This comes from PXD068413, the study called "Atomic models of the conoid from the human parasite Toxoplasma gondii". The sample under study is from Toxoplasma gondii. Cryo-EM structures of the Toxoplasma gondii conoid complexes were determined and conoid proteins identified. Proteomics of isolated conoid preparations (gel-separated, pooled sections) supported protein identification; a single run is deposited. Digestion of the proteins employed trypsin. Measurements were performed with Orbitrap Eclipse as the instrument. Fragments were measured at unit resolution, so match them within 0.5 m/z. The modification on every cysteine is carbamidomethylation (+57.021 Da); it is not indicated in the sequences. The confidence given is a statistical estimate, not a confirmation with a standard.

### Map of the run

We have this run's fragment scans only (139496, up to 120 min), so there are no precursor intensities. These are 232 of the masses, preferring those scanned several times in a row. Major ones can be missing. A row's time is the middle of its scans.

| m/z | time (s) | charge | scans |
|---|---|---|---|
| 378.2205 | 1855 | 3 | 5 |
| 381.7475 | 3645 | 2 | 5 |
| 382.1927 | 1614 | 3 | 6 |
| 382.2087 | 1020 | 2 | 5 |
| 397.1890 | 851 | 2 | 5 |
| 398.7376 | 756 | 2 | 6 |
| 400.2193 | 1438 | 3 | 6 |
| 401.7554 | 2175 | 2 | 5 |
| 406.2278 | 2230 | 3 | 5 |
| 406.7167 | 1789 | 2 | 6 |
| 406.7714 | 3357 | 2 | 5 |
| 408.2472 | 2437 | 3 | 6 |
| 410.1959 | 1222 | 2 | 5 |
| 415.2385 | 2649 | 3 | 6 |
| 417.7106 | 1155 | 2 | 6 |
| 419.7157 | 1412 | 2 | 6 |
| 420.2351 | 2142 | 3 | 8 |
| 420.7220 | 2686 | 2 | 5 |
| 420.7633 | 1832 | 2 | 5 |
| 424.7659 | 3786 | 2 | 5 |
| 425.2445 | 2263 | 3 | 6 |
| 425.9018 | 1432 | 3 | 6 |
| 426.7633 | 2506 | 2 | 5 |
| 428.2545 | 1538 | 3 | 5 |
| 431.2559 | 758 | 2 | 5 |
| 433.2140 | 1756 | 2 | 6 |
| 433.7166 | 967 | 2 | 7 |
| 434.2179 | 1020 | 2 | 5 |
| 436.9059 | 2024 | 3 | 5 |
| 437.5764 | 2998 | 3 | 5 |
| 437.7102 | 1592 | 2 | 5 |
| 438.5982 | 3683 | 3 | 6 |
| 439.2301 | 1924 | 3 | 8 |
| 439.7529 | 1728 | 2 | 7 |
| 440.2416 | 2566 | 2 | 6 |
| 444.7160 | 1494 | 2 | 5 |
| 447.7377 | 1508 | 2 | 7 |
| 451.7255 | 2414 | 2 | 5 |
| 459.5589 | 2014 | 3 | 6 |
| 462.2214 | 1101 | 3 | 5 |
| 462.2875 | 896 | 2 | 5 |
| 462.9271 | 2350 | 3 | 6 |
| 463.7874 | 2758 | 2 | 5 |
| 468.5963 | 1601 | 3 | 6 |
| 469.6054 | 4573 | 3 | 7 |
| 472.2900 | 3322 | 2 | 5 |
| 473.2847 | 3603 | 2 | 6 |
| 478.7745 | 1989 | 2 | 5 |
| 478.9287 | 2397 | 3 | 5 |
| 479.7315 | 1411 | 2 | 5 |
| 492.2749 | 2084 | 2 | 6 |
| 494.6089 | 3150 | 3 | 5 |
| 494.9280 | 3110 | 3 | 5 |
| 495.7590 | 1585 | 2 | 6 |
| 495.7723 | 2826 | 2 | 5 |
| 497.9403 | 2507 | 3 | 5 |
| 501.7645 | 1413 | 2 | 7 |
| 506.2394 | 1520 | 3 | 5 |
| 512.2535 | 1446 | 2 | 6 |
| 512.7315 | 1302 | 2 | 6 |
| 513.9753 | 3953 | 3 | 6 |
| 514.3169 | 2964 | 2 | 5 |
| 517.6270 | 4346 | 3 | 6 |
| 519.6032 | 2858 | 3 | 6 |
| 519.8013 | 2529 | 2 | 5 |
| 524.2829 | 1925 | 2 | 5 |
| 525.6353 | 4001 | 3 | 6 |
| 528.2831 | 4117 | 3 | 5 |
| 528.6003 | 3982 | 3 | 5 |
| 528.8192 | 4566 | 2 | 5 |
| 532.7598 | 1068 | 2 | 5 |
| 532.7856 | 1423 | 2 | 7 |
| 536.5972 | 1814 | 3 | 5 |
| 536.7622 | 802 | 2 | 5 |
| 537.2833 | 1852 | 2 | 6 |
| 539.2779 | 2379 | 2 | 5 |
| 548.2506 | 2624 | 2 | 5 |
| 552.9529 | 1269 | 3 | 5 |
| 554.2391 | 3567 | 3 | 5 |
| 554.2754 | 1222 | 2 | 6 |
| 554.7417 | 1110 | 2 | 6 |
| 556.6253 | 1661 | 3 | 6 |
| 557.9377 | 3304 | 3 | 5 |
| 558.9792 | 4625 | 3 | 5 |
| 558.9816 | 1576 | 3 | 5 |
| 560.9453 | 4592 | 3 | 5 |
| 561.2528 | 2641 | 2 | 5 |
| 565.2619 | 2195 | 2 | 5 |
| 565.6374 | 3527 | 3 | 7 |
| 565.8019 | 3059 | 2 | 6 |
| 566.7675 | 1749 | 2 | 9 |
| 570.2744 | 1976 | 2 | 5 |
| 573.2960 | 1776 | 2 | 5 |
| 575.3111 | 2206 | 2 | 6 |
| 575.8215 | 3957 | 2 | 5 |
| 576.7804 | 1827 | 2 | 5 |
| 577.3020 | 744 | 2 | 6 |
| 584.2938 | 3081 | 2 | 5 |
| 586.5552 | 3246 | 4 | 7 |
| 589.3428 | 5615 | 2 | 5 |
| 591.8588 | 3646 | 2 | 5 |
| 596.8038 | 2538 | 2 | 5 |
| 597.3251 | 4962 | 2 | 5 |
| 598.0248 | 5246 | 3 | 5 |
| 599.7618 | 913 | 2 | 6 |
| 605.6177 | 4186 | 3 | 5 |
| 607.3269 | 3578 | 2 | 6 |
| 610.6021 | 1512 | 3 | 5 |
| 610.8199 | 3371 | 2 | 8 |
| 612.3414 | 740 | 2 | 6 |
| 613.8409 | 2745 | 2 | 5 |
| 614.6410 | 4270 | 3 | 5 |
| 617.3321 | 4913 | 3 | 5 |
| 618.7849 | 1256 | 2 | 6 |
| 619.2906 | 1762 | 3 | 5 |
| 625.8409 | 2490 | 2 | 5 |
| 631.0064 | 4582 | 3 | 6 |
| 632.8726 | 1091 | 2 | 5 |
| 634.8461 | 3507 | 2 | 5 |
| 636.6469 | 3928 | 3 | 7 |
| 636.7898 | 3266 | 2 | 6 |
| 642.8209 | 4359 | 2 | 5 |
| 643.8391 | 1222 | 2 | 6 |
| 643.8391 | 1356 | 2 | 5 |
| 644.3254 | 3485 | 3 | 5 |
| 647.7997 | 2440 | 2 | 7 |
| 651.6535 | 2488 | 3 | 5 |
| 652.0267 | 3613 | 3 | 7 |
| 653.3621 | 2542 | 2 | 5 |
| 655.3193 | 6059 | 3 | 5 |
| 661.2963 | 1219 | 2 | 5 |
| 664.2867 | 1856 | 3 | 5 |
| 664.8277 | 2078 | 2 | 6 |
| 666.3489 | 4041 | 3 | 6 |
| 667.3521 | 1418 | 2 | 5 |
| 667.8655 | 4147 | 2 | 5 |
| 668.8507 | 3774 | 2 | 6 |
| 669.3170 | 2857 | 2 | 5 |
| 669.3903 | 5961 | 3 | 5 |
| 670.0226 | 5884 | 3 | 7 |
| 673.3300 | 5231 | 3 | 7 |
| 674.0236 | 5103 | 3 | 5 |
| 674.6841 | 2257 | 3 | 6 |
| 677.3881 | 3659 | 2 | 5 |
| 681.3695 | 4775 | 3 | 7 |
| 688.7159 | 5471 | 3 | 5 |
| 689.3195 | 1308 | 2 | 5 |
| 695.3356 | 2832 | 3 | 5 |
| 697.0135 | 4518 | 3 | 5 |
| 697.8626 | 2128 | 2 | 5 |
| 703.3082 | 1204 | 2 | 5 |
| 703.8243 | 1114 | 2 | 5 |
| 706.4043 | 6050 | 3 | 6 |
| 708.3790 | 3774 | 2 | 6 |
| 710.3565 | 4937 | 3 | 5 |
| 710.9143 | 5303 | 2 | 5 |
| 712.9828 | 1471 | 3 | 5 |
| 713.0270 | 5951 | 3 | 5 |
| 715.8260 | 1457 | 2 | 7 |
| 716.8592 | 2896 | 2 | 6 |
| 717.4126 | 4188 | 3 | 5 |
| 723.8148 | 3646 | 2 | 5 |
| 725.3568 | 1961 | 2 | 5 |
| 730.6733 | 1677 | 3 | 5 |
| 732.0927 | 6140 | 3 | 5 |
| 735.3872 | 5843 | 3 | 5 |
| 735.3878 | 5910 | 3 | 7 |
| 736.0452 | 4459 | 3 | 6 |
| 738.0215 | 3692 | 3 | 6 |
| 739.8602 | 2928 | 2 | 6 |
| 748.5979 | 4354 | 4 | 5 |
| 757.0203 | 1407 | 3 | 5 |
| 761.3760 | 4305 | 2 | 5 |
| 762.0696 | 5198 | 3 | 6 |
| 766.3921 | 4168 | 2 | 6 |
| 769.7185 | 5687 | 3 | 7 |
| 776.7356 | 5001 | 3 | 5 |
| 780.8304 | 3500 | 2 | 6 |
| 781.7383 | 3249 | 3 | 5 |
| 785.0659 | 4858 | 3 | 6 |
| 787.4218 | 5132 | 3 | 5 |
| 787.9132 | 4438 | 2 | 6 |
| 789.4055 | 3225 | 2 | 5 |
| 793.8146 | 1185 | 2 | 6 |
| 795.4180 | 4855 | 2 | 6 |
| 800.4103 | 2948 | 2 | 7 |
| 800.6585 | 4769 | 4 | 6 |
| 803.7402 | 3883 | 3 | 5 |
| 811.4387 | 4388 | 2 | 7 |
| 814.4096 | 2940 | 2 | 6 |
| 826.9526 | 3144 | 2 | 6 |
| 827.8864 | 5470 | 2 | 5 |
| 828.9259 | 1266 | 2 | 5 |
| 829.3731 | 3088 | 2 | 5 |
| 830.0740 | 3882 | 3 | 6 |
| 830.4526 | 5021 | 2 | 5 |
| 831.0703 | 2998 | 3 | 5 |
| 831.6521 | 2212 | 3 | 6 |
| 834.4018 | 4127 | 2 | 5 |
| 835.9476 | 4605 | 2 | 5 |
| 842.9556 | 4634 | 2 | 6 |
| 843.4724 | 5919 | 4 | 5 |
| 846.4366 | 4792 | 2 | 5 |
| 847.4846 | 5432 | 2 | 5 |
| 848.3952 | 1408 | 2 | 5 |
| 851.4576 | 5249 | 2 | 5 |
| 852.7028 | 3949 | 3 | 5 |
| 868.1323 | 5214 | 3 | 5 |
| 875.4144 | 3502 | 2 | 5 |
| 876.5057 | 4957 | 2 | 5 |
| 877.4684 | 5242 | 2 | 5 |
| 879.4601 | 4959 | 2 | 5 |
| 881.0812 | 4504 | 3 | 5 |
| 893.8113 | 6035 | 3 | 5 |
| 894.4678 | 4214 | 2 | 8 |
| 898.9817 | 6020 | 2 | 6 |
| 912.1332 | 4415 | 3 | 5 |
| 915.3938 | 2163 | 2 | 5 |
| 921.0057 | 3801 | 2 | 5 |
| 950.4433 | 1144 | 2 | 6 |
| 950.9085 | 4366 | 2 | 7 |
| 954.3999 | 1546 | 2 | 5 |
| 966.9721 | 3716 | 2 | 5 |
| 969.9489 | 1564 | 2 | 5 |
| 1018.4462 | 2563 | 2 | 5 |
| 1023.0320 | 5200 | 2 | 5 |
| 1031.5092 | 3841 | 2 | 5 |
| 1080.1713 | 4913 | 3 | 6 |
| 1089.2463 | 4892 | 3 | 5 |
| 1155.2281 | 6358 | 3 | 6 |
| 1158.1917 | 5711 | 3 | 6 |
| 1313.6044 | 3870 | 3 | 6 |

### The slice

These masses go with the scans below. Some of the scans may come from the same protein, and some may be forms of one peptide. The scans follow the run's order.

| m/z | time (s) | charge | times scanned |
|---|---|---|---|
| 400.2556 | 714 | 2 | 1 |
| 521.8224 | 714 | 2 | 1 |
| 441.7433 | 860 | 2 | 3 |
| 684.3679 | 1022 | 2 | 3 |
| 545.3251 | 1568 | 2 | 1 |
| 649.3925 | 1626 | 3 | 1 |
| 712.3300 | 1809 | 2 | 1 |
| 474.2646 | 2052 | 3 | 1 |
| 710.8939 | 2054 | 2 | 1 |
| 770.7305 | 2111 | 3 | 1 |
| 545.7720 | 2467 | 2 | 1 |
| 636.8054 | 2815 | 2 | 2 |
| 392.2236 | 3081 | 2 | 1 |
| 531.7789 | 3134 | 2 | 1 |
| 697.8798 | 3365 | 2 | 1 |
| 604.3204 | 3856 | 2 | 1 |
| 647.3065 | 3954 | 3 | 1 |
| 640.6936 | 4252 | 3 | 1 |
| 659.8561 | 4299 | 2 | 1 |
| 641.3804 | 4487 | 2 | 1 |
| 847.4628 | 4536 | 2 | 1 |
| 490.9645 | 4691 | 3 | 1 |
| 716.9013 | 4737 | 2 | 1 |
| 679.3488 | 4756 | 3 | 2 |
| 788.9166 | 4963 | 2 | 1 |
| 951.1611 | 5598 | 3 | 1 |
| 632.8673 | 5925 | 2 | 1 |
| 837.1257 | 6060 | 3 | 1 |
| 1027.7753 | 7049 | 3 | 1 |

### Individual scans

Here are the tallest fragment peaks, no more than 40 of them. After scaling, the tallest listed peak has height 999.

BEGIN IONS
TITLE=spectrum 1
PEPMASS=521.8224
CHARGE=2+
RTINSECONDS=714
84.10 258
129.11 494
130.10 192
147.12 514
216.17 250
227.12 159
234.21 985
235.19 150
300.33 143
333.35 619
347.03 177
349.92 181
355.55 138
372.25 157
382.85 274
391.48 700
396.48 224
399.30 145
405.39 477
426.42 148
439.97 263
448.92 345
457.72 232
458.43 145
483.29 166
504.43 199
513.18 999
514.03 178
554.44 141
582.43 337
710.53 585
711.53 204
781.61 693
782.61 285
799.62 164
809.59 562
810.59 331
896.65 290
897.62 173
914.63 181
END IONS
Identified fragments: 147.12 -> y1 | 234.21 -> y2 | 333.35 -> y3 | 799.62 -> y7 | 372.25 -> b3 | 582.43 -> b5 | 710.53 -> b6 | 809.59 -> b7 | 405.39 -> b7++ | 896.65 -> b8 | 448.92 -> b8++ | 129.11 -> y1-H2O | 227.12 -> b2-NH3 | 554.44 -> a5 | 216.17 -> a2 or y2-H2O | 513.18 -> prec-H2O++ | 711.53 -> b6 isotope | 810.59 -> b7 isotope | 897.62 -> b8 isotope
Potential peptides:
* SRKPIQVSK, very high, 99%
Source protein: IMC sub-compartment protein ISP3 (ISP3, A0A125YUT6)

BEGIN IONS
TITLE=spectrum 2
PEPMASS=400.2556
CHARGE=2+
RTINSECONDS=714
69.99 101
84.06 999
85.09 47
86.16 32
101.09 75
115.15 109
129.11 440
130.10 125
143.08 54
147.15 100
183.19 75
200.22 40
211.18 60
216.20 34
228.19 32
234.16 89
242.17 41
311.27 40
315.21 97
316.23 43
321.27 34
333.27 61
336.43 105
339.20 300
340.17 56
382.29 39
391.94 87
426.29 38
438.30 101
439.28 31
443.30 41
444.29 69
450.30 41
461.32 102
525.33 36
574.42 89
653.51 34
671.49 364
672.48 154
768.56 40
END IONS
Compared with scan 1, this peptide measures about 243.13 Da lighter. Recurring here: that scan's y1, y2 and y3. Moved by the same mass: scan 1's b5 to 339.20 (b3 here).
Identified fragments: 147.15 -> y1 | 234.16 -> y2 | 333.27 -> y3 | 461.32 -> y4 | 574.42 -> y5 | 671.49 -> y6 | 336.43 -> y6++ | 339.20 -> b3 | 129.11 -> y1-H2O | 216.20 -> y2-H2O | 315.21 -> y3-H2O | 443.30 -> y4-H2O | 444.29 -> y4-NH3 | 321.27 -> b3-H2O | 450.30 -> b4-NH3 | 101.09 -> a1 | 311.27 -> a3 | 69.99 -> immonium P | 86.16 -> immonium L/I | 672.48 -> y6 isotope
Potential peptides:
* KPIQVSK, very high, 98%
Source protein: IMC sub-compartment protein ISP3 (ISP3, A0A125YUT6)

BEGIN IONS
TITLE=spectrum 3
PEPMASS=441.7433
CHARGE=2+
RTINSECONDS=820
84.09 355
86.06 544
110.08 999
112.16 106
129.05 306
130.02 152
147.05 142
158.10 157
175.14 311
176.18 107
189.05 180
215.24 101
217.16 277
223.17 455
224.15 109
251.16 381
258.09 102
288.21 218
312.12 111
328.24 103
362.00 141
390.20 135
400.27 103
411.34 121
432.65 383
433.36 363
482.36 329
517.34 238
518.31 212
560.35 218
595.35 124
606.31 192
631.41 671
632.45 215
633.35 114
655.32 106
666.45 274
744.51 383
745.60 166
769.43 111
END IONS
Identified fragments: 175.14 -> y1 | 312.12 -> y2 | 411.34 -> y3 | 482.36 -> y4 | 595.35 -> y5 | 666.45 -> y6 | 217.16 -> b2 | 288.21 -> b3 | 432.65 -> prec-H2O++ | 86.06 -> immonium L/I | 110.08 -> immonium H
Potential peptides:
* SEAIAVHR, very high, 99%
Source protein: Transmembrane protein (TGME49_305270, S8GG18)

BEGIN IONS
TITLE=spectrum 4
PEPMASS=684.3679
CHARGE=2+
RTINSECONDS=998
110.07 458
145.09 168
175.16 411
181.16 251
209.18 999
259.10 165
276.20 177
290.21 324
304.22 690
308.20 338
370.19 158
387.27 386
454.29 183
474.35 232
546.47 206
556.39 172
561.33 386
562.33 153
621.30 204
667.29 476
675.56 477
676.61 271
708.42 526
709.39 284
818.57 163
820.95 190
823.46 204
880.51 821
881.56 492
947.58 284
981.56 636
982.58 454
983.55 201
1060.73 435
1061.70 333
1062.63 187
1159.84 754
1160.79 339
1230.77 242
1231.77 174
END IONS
Identified fragments: 175.16 -> y1 | 304.22 -> y2 | 818.57 -> y7 | 947.58 -> y8 | 474.35 -> y8++ | 1060.73 -> y9 | 1159.84 -> y10 | 1230.77 -> y11 | 209.18 -> b2 | 308.20 -> b3 | 290.21 -> b3-H2O | 181.16 -> a2 | 675.56 -> prec-H2O++ | 1061.70 -> y9 isotope | 1160.79 -> y10 isotope | 1231.77 -> y11 isotope
Potential peptides:
* HAVLETVAKDER, very high, 99%
Source protein: RAP domain-containing protein (TGME49_237010, S8EW79)

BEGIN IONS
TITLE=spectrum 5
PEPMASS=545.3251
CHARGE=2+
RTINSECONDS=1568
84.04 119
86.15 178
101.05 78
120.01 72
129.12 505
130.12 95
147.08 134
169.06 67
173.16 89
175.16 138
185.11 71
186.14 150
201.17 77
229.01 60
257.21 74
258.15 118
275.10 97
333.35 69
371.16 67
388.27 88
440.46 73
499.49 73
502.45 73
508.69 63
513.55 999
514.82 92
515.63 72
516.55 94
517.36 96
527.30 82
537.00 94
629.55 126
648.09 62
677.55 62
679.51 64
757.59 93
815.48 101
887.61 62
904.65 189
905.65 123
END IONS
Identified fragments: 147.08 -> y1 | 275.10 -> y2 | 388.27 -> y3 | 629.55 -> y5 | 757.59 -> y6 | 904.65 -> y7 | 186.14 -> b2 | 333.35 -> b3 | 815.48 -> b7 | 129.12 -> y1-H2O | 257.21 -> y2-H2O | 258.15 -> y2-NH3 | 371.16 -> y3-NH3 | 499.49 -> y4-NH3 | 887.61 -> y7-NH3 | 169.06 -> b2-NH3 | 86.15 -> immonium L/I | 120.01 -> immonium F | 905.65 -> y7 isotope
Potential peptides:
* GKFQLQIQK, very high, 99%
Source protein: RAP domain-containing protein (TGME49_237010, S8EW79)

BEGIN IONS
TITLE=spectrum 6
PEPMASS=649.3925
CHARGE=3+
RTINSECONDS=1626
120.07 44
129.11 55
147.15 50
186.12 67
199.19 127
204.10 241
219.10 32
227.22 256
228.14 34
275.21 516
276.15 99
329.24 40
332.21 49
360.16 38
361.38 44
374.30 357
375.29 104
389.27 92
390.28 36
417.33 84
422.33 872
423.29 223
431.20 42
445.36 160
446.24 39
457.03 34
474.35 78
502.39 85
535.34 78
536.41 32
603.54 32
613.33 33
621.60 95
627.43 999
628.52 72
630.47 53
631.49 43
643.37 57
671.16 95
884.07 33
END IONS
Identified fragments: no assignments
Potential peptides: unidentified

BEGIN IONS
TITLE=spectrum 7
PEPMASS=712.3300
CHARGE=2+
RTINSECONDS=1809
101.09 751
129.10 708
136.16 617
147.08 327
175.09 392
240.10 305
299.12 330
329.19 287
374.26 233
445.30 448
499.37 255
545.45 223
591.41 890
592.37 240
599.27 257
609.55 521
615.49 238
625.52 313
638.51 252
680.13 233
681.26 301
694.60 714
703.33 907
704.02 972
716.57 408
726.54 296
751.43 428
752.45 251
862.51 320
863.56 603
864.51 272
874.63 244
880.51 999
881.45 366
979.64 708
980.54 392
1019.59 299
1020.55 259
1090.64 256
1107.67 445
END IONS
Identified fragments: 147.08 -> y1 | 591.41 -> y5 | 751.43 -> y6 | 880.51 -> y7 | 979.64 -> y8 | 1107.67 -> y9 | 445.30 -> b4 | 129.10 -> y1-H2O | 329.19 -> y3-H2O | 1090.64 -> y9-NH3 | 545.45 -> y9-H2O++ | 299.12 -> b3-H2O | 703.33 -> prec-H2O++ | 592.37 -> y5 isotope | 752.45 -> y6 isotope | 881.45 -> y7 isotope | 980.54 -> y8 isotope
Potential peptides:
* TSQQVECPFEAK, very high, 99%
Source protein: Ribosome biogenesis regulatory protein (TGME49_320450, A0A125YFE6)

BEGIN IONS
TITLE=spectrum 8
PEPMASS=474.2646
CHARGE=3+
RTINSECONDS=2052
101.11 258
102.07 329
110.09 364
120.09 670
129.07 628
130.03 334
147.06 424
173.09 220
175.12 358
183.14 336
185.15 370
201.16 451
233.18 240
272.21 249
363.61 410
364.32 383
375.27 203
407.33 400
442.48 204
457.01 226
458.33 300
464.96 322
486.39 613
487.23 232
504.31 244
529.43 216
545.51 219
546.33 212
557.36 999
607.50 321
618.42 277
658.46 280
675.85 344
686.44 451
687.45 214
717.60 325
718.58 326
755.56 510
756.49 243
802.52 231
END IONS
Identified fragments: 147.06 -> y1 | 407.33 -> y3 | 607.50 -> y5 | 486.39 -> b4 | 557.36 -> b5 | 686.44 -> b6 | 529.43 -> a5 | 458.33 -> b8++ or a4 | 120.09 -> immonium F | 487.23 -> b4 isotope | 687.45 -> b6 isotope
Potential peptides:
* LRSEAEQTVFLK, very high, 99%
Source protein: RAP domain-containing protein (TGME49_237010, S8EW79)

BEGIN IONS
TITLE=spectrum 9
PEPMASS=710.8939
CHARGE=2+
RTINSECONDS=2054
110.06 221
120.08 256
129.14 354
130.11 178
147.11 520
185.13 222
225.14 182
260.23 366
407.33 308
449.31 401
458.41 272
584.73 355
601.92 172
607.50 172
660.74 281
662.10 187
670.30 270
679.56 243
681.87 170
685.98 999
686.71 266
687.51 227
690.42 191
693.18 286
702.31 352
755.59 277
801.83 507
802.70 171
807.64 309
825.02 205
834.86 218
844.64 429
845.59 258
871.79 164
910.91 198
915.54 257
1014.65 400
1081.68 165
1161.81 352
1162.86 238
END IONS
The same neutral mass as scan 8, at another charge and at about the same time. Shared peaks include scan 8's y1, y3 and y5.
Identified fragments: 147.11 -> y1 | 260.23 -> y2 | 407.33 -> y3 | 607.50 -> y5 | 915.54 -> b8 | 1014.65 -> b9 | 1161.81 -> b10 | 129.14 -> y1-H2O | 458.41 -> a4 or b8++ | 702.31 -> prec-H2O++ | 120.08 -> immonium F | 1162.86 -> b10 isotope
Potential peptides:
* LRSEAEQTVFLK, very high, 99%
Source protein: RAP domain-containing protein (TGME49_237010, S8EW79)

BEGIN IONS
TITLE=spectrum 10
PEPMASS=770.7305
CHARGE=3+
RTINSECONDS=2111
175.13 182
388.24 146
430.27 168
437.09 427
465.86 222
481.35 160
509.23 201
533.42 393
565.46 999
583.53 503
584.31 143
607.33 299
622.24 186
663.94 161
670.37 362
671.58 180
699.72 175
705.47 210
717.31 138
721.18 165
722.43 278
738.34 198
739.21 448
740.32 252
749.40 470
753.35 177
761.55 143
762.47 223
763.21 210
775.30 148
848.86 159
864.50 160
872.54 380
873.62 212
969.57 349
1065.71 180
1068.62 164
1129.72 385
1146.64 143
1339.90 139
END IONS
Identified fragments: 175.13 -> y1 | 775.30 -> y7 | 388.24 -> y7++ | 872.54 -> y8 | 437.09 -> y8++ | 583.53 -> y11++ | 607.33 -> b5 | 864.50 -> b7 | 481.35 -> b8++ | 622.24 -> b11++ | 1339.90 -> b12 | 670.37 -> b12++ | 717.31 -> b6-H2O | 1068.62 -> y10 or b20++ | 873.62 -> y8 isotope
Potential peptides:
* KIEHVQEPPSPPVPPESTEGR, high, 90%
Source protein: Transmembrane protein (TGME49_305270, S8GG18)

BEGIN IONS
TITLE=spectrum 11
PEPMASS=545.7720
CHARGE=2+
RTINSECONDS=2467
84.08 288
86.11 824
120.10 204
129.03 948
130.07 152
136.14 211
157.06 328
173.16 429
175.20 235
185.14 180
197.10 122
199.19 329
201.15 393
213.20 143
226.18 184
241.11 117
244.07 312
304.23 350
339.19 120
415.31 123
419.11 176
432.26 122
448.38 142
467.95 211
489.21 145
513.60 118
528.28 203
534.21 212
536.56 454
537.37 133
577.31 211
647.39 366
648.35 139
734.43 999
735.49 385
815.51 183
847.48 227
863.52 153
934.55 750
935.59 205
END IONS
Identified fragments: 175.20 -> y1 | 304.23 -> y2 | 419.11 -> y3 | 534.21 -> y4 | 647.39 -> y5 | 734.43 -> y6 | 847.48 -> y7 | 934.55 -> y8 | 467.95 -> y8++ | 157.06 -> b2 | 244.07 -> b3 | 415.31 -> y7-H2O++ | 226.18 -> b3-H2O | 339.19 -> b4-H2O | 129.03 -> a2 | 536.56 -> prec-H2O++ | 86.11 -> immonium L/I | 648.35 -> y5 isotope | 735.49 -> y6 isotope | 935.59 -> y8 isotope
Potential peptides:
* GVSLSLDDER, very high, 99%
Source protein: Ribosome biogenesis regulatory protein (TGME49_320450, A0A125YFE6)

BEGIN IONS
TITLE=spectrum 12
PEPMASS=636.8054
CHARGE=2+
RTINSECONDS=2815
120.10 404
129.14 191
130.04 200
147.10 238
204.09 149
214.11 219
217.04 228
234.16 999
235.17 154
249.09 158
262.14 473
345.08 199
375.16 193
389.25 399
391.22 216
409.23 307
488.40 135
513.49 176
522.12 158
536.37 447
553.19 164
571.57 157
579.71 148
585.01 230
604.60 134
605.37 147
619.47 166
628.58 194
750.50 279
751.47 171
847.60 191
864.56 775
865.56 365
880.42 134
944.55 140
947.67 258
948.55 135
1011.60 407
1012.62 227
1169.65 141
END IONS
Identified fragments: 147.10 -> y1 | 389.25 -> y3 | 536.37 -> y4 | 750.50 -> y6 | 864.56 -> y7 | 1011.60 -> y8 | 262.14 -> b2 | 409.23 -> b3 | 129.14 -> y1-H2O | 847.60 -> y7-NH3 | 391.22 -> b3-H2O | 234.16 -> a2 | 619.47 -> y5-H2O or b5-NH3 | 120.10 -> immonium F | 751.47 -> y6 isotope | 865.56 -> y7 isotope | 1012.62 -> y8 isotope
Potential peptides:
* NFM[Oxidation]NLTFNQK, very high, 99%
Source protein: IMC sub-compartment protein ISP3 (ISP3, A0A125YUT6)

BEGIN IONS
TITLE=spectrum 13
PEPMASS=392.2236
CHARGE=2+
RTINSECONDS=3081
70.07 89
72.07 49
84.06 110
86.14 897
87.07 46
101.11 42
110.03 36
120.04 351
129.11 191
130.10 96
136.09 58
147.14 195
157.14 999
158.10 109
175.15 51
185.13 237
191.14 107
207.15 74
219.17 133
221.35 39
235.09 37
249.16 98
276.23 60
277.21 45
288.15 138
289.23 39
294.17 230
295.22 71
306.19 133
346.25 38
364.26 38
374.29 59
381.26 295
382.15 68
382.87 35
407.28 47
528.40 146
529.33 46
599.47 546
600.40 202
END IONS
Identified fragments: 147.14 -> y1 | 294.17 -> y2 | 381.26 -> y3 | 528.40 -> y4 | 599.47 -> y5 | 185.13 -> b2 | 129.11 -> y1-H2O | 276.23 -> y2-H2O | 364.26 -> y3-NH3 | 157.14 -> a2 | 86.14 -> immonium L/I | 120.04 -> immonium F | 382.15 -> y3 isotope | 529.33 -> y4 isotope | 600.40 -> y5 isotope
Potential peptides:
* AIAFSFK, very high, 99%
Source protein: IMC sub-compartment protein ISP3 (ISP3, A0A125YUT6)

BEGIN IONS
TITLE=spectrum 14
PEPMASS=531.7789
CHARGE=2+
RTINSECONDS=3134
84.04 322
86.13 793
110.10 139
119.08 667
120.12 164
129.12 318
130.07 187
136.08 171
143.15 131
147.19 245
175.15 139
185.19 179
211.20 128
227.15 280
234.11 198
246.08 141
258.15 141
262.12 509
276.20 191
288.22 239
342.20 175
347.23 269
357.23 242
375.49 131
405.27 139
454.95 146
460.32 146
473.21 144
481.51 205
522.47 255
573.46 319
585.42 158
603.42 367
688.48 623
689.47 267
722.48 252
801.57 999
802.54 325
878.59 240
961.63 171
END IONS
Identified fragments: 147.19 -> y1 | 276.20 -> y2 | 460.32 -> y4 | 573.46 -> y5 | 688.48 -> y6 | 801.57 -> y7 | 961.63 -> y8 | 481.51 -> y8++ | 262.12 -> b2 | 603.42 -> b5 | 129.12 -> y1-H2O | 258.15 -> y2-H2O | 357.23 -> b3-H2O | 585.42 -> b5-H2O | 234.11 -> a2 | 347.23 -> y3 or a3 | 86.13 -> immonium L/I | 689.47 -> y6 isotope | 802.54 -> y7 isotope
Potential peptides:
* TCLDLLAEK, very high, 99%
Source protein: RAP domain-containing protein (TGME49_237010, S8EW79)

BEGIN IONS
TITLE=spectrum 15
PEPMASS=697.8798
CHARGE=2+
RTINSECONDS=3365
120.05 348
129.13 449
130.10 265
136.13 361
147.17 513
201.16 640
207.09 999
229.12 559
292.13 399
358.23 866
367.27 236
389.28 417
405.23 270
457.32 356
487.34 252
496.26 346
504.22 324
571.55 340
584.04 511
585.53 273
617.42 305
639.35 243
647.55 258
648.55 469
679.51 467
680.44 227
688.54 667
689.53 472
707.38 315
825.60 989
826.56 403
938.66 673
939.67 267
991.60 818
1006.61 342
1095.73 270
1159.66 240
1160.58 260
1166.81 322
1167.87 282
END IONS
Identified fragments: 147.17 -> y1 | 389.28 -> y3 | 504.22 -> y4 | 617.42 -> y5 | 688.54 -> y6 | 825.60 -> y7 | 938.66 -> y8 | 1166.81 -> y10 | 584.04 -> y10++ | 648.55 -> y11++ | 229.12 -> b2 | 358.23 -> b3 | 457.32 -> b4 | 707.38 -> b6 | 1006.61 -> b9 | 129.13 -> y1-H2O | 487.34 -> y4-NH3 | 639.35 -> y11-H2O++ | 201.16 -> a2 | 826.56 -> y7 isotope | 939.67 -> y8 isotope | 1167.87 -> y10 isotope
Potential peptides:
* VEEVIHALDLEK, very high, 99%
Source protein: RAP domain-containing protein (TGME49_237010, S8EW79)

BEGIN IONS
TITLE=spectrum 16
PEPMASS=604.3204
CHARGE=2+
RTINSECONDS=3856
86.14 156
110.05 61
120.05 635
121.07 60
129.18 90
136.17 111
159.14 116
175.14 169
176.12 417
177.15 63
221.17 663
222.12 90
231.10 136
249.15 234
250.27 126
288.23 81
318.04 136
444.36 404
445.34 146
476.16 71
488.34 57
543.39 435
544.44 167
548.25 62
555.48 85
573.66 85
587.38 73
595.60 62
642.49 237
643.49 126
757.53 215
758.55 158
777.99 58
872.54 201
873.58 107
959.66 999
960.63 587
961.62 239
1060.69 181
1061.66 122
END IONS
Identified fragments: 175.14 -> y1 | 288.23 -> y2 | 444.36 -> y4 | 543.39 -> y5 | 642.49 -> y6 | 757.53 -> y7 | 872.54 -> y8 | 959.66 -> y9 | 1060.69 -> y10 | 249.15 -> b2 | 231.10 -> b2-H2O | 548.25 -> b5-H2O | 221.17 -> a2 | 595.60 -> prec-H2O++ | 86.14 -> immonium L/I | 445.34 -> y4 isotope | 544.44 -> y5 isotope | 643.49 -> y6 isotope | 873.58 -> y8 isotope | 960.63 -> y9 isotope | 1061.66 -> y10 isotope
Potential peptides:
* FTSDDVVGVLR, very high, 99%
Source protein: RAP domain-containing protein (TGME49_237010, S8EW79)

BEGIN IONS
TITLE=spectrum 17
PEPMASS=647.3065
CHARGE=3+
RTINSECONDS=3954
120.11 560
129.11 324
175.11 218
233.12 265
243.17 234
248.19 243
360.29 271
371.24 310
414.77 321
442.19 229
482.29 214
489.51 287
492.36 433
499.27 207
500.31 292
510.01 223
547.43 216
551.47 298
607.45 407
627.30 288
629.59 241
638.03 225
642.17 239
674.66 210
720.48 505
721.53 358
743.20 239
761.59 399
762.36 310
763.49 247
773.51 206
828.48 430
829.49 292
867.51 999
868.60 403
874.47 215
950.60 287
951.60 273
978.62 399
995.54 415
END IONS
Identified fragments: 248.19 -> y2 | 492.36 -> y4 | 607.45 -> y5 | 720.48 -> y6 | 867.51 -> y7 | 995.54 -> y8 | 243.17 -> b2 | 371.24 -> b3 | 442.19 -> b4 | 499.27 -> b5 | 129.11 -> y1-H2O | 360.29 -> y3-NH3 | 489.51 -> y8-H2O++ | 482.29 -> b5-NH3 | 828.48 -> b8-H2O | 414.77 -> b8-H2O++ | 773.51 -> b14-H2O++ | 120.11 -> immonium F | 829.49 -> b8-H2O isotope | 868.60 -> y7 isotope
Potential peptides:
* NQQAGPYSVQFLDDETK, very high, 99%
Source protein: RAP domain-containing protein (TGME49_237010, S8EW79)

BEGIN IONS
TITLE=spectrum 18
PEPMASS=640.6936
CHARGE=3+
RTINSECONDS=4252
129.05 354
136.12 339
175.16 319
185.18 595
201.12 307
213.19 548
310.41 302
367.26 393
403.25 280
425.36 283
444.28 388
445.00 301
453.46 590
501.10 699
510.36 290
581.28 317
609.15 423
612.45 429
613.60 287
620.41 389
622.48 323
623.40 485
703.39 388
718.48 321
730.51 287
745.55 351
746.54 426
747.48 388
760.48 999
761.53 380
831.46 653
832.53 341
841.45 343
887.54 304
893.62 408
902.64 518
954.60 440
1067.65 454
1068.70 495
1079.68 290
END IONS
Identified fragments: 175.16 -> y1 | 703.39 -> y7 | 760.48 -> y8 | 831.46 -> y9 | 367.26 -> b3 | 620.41 -> b6 | 403.25 -> b8++ | 453.46 -> b9++ | 581.28 -> b12++ | 761.53 -> y8 isotope | 832.53 -> y9 isotope
Potential peptides:
* RLPPGVLATLAAGGEAAAER, high, 90%
Source protein: Ribosome biogenesis regulatory protein (TGME49_320450, A0A125YFE6)

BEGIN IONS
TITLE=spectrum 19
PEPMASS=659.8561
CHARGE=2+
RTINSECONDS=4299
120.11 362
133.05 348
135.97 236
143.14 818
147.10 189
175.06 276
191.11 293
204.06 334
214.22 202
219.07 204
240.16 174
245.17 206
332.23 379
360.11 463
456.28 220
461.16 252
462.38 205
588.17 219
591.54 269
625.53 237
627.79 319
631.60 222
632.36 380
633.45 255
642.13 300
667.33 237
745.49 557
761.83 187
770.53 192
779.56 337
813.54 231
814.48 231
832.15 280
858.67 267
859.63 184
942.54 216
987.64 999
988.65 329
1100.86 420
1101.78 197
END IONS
Identified fragments: 175.06 -> y1 | 632.36 -> y5 | 745.49 -> y6 | 858.67 -> y7 | 987.64 -> y8 | 1100.86 -> y9 | 219.07 -> b2 | 332.23 -> b3 | 461.16 -> b4 | 120.11 -> a1 | 191.11 -> a2 | 859.63 -> y7 isotope | 988.65 -> y8 isotope | 1101.78 -> y9 isotope
Potential peptides:
* M[Oxidation]AIELLQDTLR, very high, 99%
Source protein: Transmembrane protein (TGME49_305270, S8GG18)

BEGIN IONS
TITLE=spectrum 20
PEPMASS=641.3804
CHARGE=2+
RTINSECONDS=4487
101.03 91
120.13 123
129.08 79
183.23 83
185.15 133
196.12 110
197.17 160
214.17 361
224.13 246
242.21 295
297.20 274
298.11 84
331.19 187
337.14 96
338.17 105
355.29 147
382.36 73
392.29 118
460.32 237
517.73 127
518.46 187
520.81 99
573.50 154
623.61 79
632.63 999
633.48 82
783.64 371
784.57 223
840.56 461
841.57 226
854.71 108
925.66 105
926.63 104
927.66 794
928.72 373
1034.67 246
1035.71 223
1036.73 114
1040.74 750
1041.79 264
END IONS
Identified fragments: 331.19 -> y3 | 460.32 -> y4 | 573.50 -> y5 | 783.64 -> y7 | 392.29 -> y7++ | 840.56 -> y8 | 927.66 -> y9 | 1040.74 -> y10 | 520.81 -> y10++ | 242.21 -> b2 | 355.29 -> b3 | 224.13 -> b2-H2O | 337.14 -> b3-H2O | 338.17 -> b3-NH3 | 101.03 -> a1 | 214.17 -> a2 | 632.63 -> prec-H2O++ | 784.57 -> y7 isotope | 841.57 -> y8 isotope | 928.72 -> y9 isotope | 1041.79 -> y10 isotope
Potential peptides:
* QLLSGPLLEVGR, very high, 99%
Source protein: RAP domain-containing protein (TGME49_237010, S8EW79)

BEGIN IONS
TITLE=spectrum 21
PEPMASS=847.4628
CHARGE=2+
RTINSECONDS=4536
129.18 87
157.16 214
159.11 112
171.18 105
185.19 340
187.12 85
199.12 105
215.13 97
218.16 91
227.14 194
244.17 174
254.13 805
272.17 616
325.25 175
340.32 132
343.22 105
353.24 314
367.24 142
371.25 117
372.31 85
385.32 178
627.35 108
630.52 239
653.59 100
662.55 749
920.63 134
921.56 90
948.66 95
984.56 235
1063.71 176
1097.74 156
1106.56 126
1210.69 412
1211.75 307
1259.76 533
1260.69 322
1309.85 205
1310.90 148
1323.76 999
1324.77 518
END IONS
Identified fragments: 948.66 -> y8 | 1063.71 -> y9 | 1210.69 -> y10 | 1309.85 -> y11 | 171.18 -> b2 | 272.17 -> b3 | 385.32 -> b4 | 129.18 -> y1-H2O | 227.14 -> y2-NH3 | 254.13 -> b3-H2O | 367.24 -> b4-H2O | 244.17 -> y2 or a3 | 1211.75 -> y10 isotope | 1310.90 -> y11 isotope
Potential peptides:
* VATLVFDNLDSFKPK, very high, 99%
Source protein: RAP domain-containing protein (TGME49_237010, S8EW79)

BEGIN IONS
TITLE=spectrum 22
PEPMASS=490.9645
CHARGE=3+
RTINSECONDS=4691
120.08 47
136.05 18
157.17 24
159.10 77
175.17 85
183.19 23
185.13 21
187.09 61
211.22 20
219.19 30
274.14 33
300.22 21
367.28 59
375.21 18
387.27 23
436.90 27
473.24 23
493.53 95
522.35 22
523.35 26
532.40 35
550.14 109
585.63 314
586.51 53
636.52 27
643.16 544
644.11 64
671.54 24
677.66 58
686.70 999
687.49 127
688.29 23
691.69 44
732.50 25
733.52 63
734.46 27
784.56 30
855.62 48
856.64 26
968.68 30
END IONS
Identified fragments: 175.17 -> y1 | 532.40 -> y4 | 436.90 -> y7++ | 493.53 -> y8++ | 550.14 -> y9++ | 585.63 -> y10++ | 643.16 -> y11++ | 686.70 -> y12++ | 187.09 -> b2 | 300.22 -> b6++ | 157.17 -> y1-H2O | 784.56 -> y6-NH3 | 968.68 -> y8-NH3 | 159.10 -> a2 | 274.14 -> a3 | 120.08 -> immonium F
Potential peptides:
* VSDALLAIRPFIR, very high, 99%
Source protein: Transmembrane protein (TGME49_305270, S8GG18)

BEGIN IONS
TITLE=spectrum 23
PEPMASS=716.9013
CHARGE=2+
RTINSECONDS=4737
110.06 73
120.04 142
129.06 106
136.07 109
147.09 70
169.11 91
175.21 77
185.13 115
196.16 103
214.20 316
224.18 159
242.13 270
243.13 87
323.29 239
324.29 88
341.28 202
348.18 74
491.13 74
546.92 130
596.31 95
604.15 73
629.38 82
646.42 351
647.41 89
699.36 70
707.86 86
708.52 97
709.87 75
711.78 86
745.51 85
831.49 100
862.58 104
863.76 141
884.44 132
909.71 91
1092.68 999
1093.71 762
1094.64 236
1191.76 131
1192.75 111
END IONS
Identified fragments: 175.21 -> y1 | 646.42 -> y6 | 745.51 -> y7 | 1092.68 -> y10 | 546.92 -> y10++ | 1191.76 -> y11 | 596.31 -> y11++ | 242.13 -> b2 | 341.28 -> b3 | 884.44 -> b8 | 629.38 -> y6-NH3 | 224.18 -> b2-H2O | 323.29 -> b3-H2O | 214.20 -> a2 | 707.86 -> prec-H2O++ | 120.04 -> immonium F | 136.07 -> immonium Y | 647.41 -> y6 isotope | 1093.71 -> y10 isotope | 1192.75 -> y11 isotope
Potential peptides:
* QIVPSYVPLGGFR, very high, 99%
Source protein: Transmembrane protein (TGME49_305270, S8GG18)

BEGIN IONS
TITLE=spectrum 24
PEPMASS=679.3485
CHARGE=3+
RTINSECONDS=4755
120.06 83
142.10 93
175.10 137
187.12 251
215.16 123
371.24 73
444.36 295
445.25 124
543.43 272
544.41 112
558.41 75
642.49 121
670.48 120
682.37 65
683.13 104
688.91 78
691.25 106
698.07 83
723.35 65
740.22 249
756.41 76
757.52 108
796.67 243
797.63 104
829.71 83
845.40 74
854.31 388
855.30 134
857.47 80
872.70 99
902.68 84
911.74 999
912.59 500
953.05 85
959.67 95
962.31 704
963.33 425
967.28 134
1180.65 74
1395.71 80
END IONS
Against scan 16, the neutral mass is about 828.40 Da heavier. Shared peaks include that scan's y1, y4, y5, y6, y7, y8 and y9.
Identified fragments: 175.10 -> y1 | 444.36 -> y4 | 543.43 -> y5 | 642.49 -> y6 | 757.52 -> y7 | 872.70 -> y8 | 959.67 -> y9 | 682.37 -> y12++ | 740.22 -> y13++ | 796.67 -> y14++ | 854.31 -> y15++ | 911.74 -> y16++ | 962.31 -> y17++ | 215.16 -> b2 | 558.41 -> b5 | 698.07 -> b12++ | 902.68 -> y16-H2O++ | 953.05 -> y17-H2O++ | 688.91 -> b12-H2O++ | 187.12 -> a2 | 120.06 -> immonium F | 544.41 -> y5 isotope
Potential peptides:
* LTDDIDRFTSDDVVGVLR, very high, 99%
Source protein: RAP domain-containing protein (TGME49_237010, S8EW79)

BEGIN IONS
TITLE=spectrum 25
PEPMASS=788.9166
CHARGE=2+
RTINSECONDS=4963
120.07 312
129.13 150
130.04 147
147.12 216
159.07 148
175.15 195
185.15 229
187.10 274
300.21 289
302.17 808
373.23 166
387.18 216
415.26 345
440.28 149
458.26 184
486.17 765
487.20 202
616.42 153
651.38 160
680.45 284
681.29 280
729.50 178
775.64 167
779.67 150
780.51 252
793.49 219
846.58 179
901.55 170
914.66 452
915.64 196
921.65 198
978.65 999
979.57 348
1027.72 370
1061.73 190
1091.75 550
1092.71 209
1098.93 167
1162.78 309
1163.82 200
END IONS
Identified fragments: 147.12 -> y1 | 680.45 -> y6 | 793.49 -> y7 | 921.65 -> y8 | 978.65 -> y9 | 1091.75 -> y10 | 1162.78 -> y11 | 187.10 -> b2 | 302.17 -> b3 | 415.26 -> b4 | 486.17 -> b5 | 129.13 -> y1-H2O | 159.07 -> a2 | 387.18 -> a4 | 458.26 -> a5 | 487.20 -> b5 isotope | 979.57 -> y9 isotope | 1092.71 -> y10 isotope | 1163.82 -> y11 isotope
Potential peptides:
* DADLALGQLSSM[Oxidation]LVK, very high, 99%
Source protein: Transmembrane protein (TGME49_305270, S8GG18)

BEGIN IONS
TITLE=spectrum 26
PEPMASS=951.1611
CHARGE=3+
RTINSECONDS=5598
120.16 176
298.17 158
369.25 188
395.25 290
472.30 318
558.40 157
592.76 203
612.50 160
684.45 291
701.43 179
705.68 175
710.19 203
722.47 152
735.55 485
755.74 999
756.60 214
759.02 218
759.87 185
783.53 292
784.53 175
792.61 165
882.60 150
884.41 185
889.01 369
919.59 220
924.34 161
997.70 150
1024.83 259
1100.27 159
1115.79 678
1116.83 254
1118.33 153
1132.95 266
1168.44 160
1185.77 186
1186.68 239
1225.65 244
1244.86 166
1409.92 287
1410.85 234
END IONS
Identified fragments: 369.25 -> y3 | 735.55 -> y7 | 919.59 -> y9 | 1115.79 -> y11 | 558.40 -> y11++ | 1244.86 -> y12 | 755.74 -> y15++ | 783.53 -> b6 | 884.41 -> b7 | 1225.65 -> b10-H2O | 120.16 -> immonium F | 784.53 -> b6 isotope | 1116.83 -> y11 isotope
Potential peptides:
* YYQAQETPFDVPPAEPVAIPVAVPPR, high, 90%
Source protein: Transmembrane protein (TGME49_305270, S8GG18)

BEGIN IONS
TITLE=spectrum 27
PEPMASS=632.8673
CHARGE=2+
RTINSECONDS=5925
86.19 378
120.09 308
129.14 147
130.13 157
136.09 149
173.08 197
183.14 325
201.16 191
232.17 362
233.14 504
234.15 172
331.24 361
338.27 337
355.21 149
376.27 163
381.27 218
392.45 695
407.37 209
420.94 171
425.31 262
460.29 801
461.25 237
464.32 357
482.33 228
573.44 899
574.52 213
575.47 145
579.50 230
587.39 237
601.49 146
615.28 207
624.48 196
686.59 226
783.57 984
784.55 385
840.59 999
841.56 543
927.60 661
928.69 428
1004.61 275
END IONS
Against scan 20, the neutral mass is about 17.03 Da lighter. Recurring here: scan 20's y3, y4, y5, y7, y7++, y8 and y9. Moved by the same mass: that scan's b3 to 338.27.
Identified fragments: 232.17 -> y2 | 331.24 -> y3 | 460.29 -> y4 | 573.44 -> y5 | 686.59 -> y6 | 783.57 -> y7 | 392.45 -> y7++ | 840.59 -> y8 | 420.94 -> y8++ | 927.60 -> y9 | 338.27 -> b3 | 425.31 -> b4 | 482.33 -> b5 | 579.50 -> b6 | 407.37 -> b4-H2O | 464.32 -> b5-H2O or y9++ | 86.19 -> immonium L/I | 461.25 -> y4 isotope | 574.52 -> y5 isotope | 784.55 -> y7 isotope | 841.56 -> y8 isotope | 928.69 -> y9 isotope
Potential peptides:
* [Gln->pyro-Glu]-QLLSGPLLEVGR, very high, 99%
Source protein: RAP domain-containing protein (TGME49_237010, S8EW79)

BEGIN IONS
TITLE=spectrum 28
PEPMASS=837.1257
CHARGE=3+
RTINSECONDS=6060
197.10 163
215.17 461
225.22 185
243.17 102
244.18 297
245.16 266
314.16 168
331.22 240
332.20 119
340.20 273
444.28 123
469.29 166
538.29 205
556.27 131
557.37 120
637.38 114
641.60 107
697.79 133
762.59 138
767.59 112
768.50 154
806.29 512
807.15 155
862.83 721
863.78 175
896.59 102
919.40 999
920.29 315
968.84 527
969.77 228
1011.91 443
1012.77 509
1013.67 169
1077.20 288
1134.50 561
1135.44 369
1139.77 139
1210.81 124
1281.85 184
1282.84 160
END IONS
Identified fragments: 244.18 -> y2 | 331.22 -> y3 | 444.28 -> y4 | 767.59 -> y7 | 896.59 -> y8 | 1139.77 -> y10 | 1210.81 -> y11 | 1281.85 -> y12 | 697.79 -> y13++ | 762.59 -> y14++ | 806.29 -> y15++ | 862.83 -> y16++ | 919.40 -> y17++ | 968.84 -> y18++ | 1134.50 -> y21++ | 243.17 -> b2 | 314.16 -> y3-NH3 | 225.22 -> b2-H2O | 340.20 -> b3-H2O | 469.29 -> b4-H2O | 556.27 -> b5-H2O | 768.50 -> b7-H2O | 215.17 -> a2 | 641.60 -> y12++ or b12-H2O++ | 1011.91 -> y19++ or y9 | 1282.84 -> y12 isotope
Potential peptides:
* ELDESVLLSEIAAKDEPLLLSPK, very high, 99%
Source protein: Transmembrane protein (TGME49_305270, S8GG18)

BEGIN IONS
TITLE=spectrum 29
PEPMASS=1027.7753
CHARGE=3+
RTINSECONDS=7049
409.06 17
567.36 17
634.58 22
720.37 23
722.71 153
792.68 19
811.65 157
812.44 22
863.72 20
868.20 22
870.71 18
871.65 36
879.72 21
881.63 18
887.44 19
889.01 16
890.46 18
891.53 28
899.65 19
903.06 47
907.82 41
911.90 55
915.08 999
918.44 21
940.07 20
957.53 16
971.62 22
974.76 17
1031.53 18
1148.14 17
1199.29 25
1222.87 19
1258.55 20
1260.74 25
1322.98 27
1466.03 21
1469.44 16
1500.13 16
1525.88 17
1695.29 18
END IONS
Identified fragments: 1322.98 -> y24++ | 915.08 -> b7 | 863.72 -> b14++ | 911.90 -> b15++ | 720.37 -> y14-H2O++ | 903.06 -> b15-H2O++
Potential peptides:
* [Acetyl]-EKHCSACSAECVYTPTSPRGDGESPTR, low, 45%
Source protein: Sulfite exporter TauE/SafE protein (TGME49_205300, S8GDT7), if the peptide is right

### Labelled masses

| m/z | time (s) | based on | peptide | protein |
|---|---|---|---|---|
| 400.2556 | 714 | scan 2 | KPIQVSK | ISP3 |
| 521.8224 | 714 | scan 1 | SRKPIQVSK | ISP3 |
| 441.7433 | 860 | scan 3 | SEAIAVHR | Transmembrane protein (S8GG18) |
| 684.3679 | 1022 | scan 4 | HAVLETVAKDER | RAP domain-containing protein (S8EW79) |
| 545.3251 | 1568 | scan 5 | GKFQLQIQK | RAP domain-containing protein (S8EW79) |
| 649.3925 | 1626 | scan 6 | unknown | - |
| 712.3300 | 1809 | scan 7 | TSQQVECPFEAK | Ribosome biogenesis regulatory protein (A0A125YFE6) |
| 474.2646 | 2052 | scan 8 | LRSEAEQTVFLK | RAP domain-containing protein (S8EW79) |
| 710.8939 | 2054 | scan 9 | LRSEAEQTVFLK | RAP domain-containing protein (S8EW79) |
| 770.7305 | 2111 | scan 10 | KIEHVQEPPSPPVPPESTEGR | Transmembrane protein (S8GG18) |
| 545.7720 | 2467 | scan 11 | GVSLSLDDER | Ribosome biogenesis regulatory protein (A0A125YFE6) |
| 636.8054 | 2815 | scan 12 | NFM[Oxidation]NLTFNQK | ISP3 |
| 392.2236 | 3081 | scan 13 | AIAFSFK | ISP3 |
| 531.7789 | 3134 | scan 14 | TCLDLLAEK | RAP domain-containing protein (S8EW79) |
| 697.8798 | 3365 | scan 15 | VEEVIHALDLEK | RAP domain-containing protein (S8EW79) |
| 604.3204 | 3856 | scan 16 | FTSDDVVGVLR | RAP domain-containing protein (S8EW79) |
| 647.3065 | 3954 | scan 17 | NQQAGPYSVQFLDDETK | RAP domain-containing protein (S8EW79) |
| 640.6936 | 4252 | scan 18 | RLPPGVLATLAAGGEAAAER | Ribosome biogenesis regulatory protein (A0A125YFE6) |
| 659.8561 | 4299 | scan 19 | M[Oxidation]AIELLQDTLR | Transmembrane protein (S8GG18) |
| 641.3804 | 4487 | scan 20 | QLLSGPLLEVGR | RAP domain-containing protein (S8EW79) |
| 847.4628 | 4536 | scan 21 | VATLVFDNLDSFKPK | RAP domain-containing protein (S8EW79) |
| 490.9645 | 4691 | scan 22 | VSDALLAIRPFIR | Transmembrane protein (S8GG18) |
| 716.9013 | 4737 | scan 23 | QIVPSYVPLGGFR | Transmembrane protein (S8GG18) |
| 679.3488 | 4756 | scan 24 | LTDDIDRFTSDDVVGVLR | RAP domain-containing protein (S8EW79) |
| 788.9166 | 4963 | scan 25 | DADLALGQLSSM[Oxidation]LVK | Transmembrane protein (S8GG18) |
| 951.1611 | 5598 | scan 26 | YYQAQETPFDVPPAEPVAIPVAVPPR | Transmembrane protein (S8GG18) |
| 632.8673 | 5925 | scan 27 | [Gln->pyro-Glu]-QLLSGPLLEVGR | RAP domain-containing protein (S8EW79) |
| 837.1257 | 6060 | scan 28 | ELDESVLLSEIAAKDEPLLLSPK | Transmembrane protein (S8GG18) |
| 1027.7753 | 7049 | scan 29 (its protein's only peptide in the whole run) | [Acetyl]-EKHCSACSAECVYTPTSPRGDGESPTR (only a guess) | Sulfite exporter TauE/SafE protein (S8GDT7), if the peptide is right (rests on one peptide) |

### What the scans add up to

- Scans 1, 2, 12 and 13: 4 peptides of IMC sub-compartment protein ISP3 (ISP3, A0A125YUT6). These scans cover residues 27-35, 72-81 and 126-132 of its 164 residues.
- Scans 3, 10, 19, 22, 23, 25, 26 and 28: 8 peptides of Transmembrane protein (TGME49_305270, S8GG18). These scans cover residues 120-166, 258-268, 455-469, 544-551, 559-571, 604-616 and 653-675 of its 738 residues.
- Scans 4, 5, 8, 9, 14, 15, 16, 17, 20, 21, 24 and 27: 10 peptides of RAP domain-containing protein (TGME49_237010, S8EW79). These scans cover residues 193-204, 327-344, 360-374, 433-441, 495-506, 550-575 and 614-637 of its 645 residues.
- Scans 7, 11 and 18: 3 peptides of Ribosome biogenesis regulatory protein (TGME49_320450, A0A125YFE6). These scans cover residues 182-193, 220-239 and 291-300 of its 319 residues.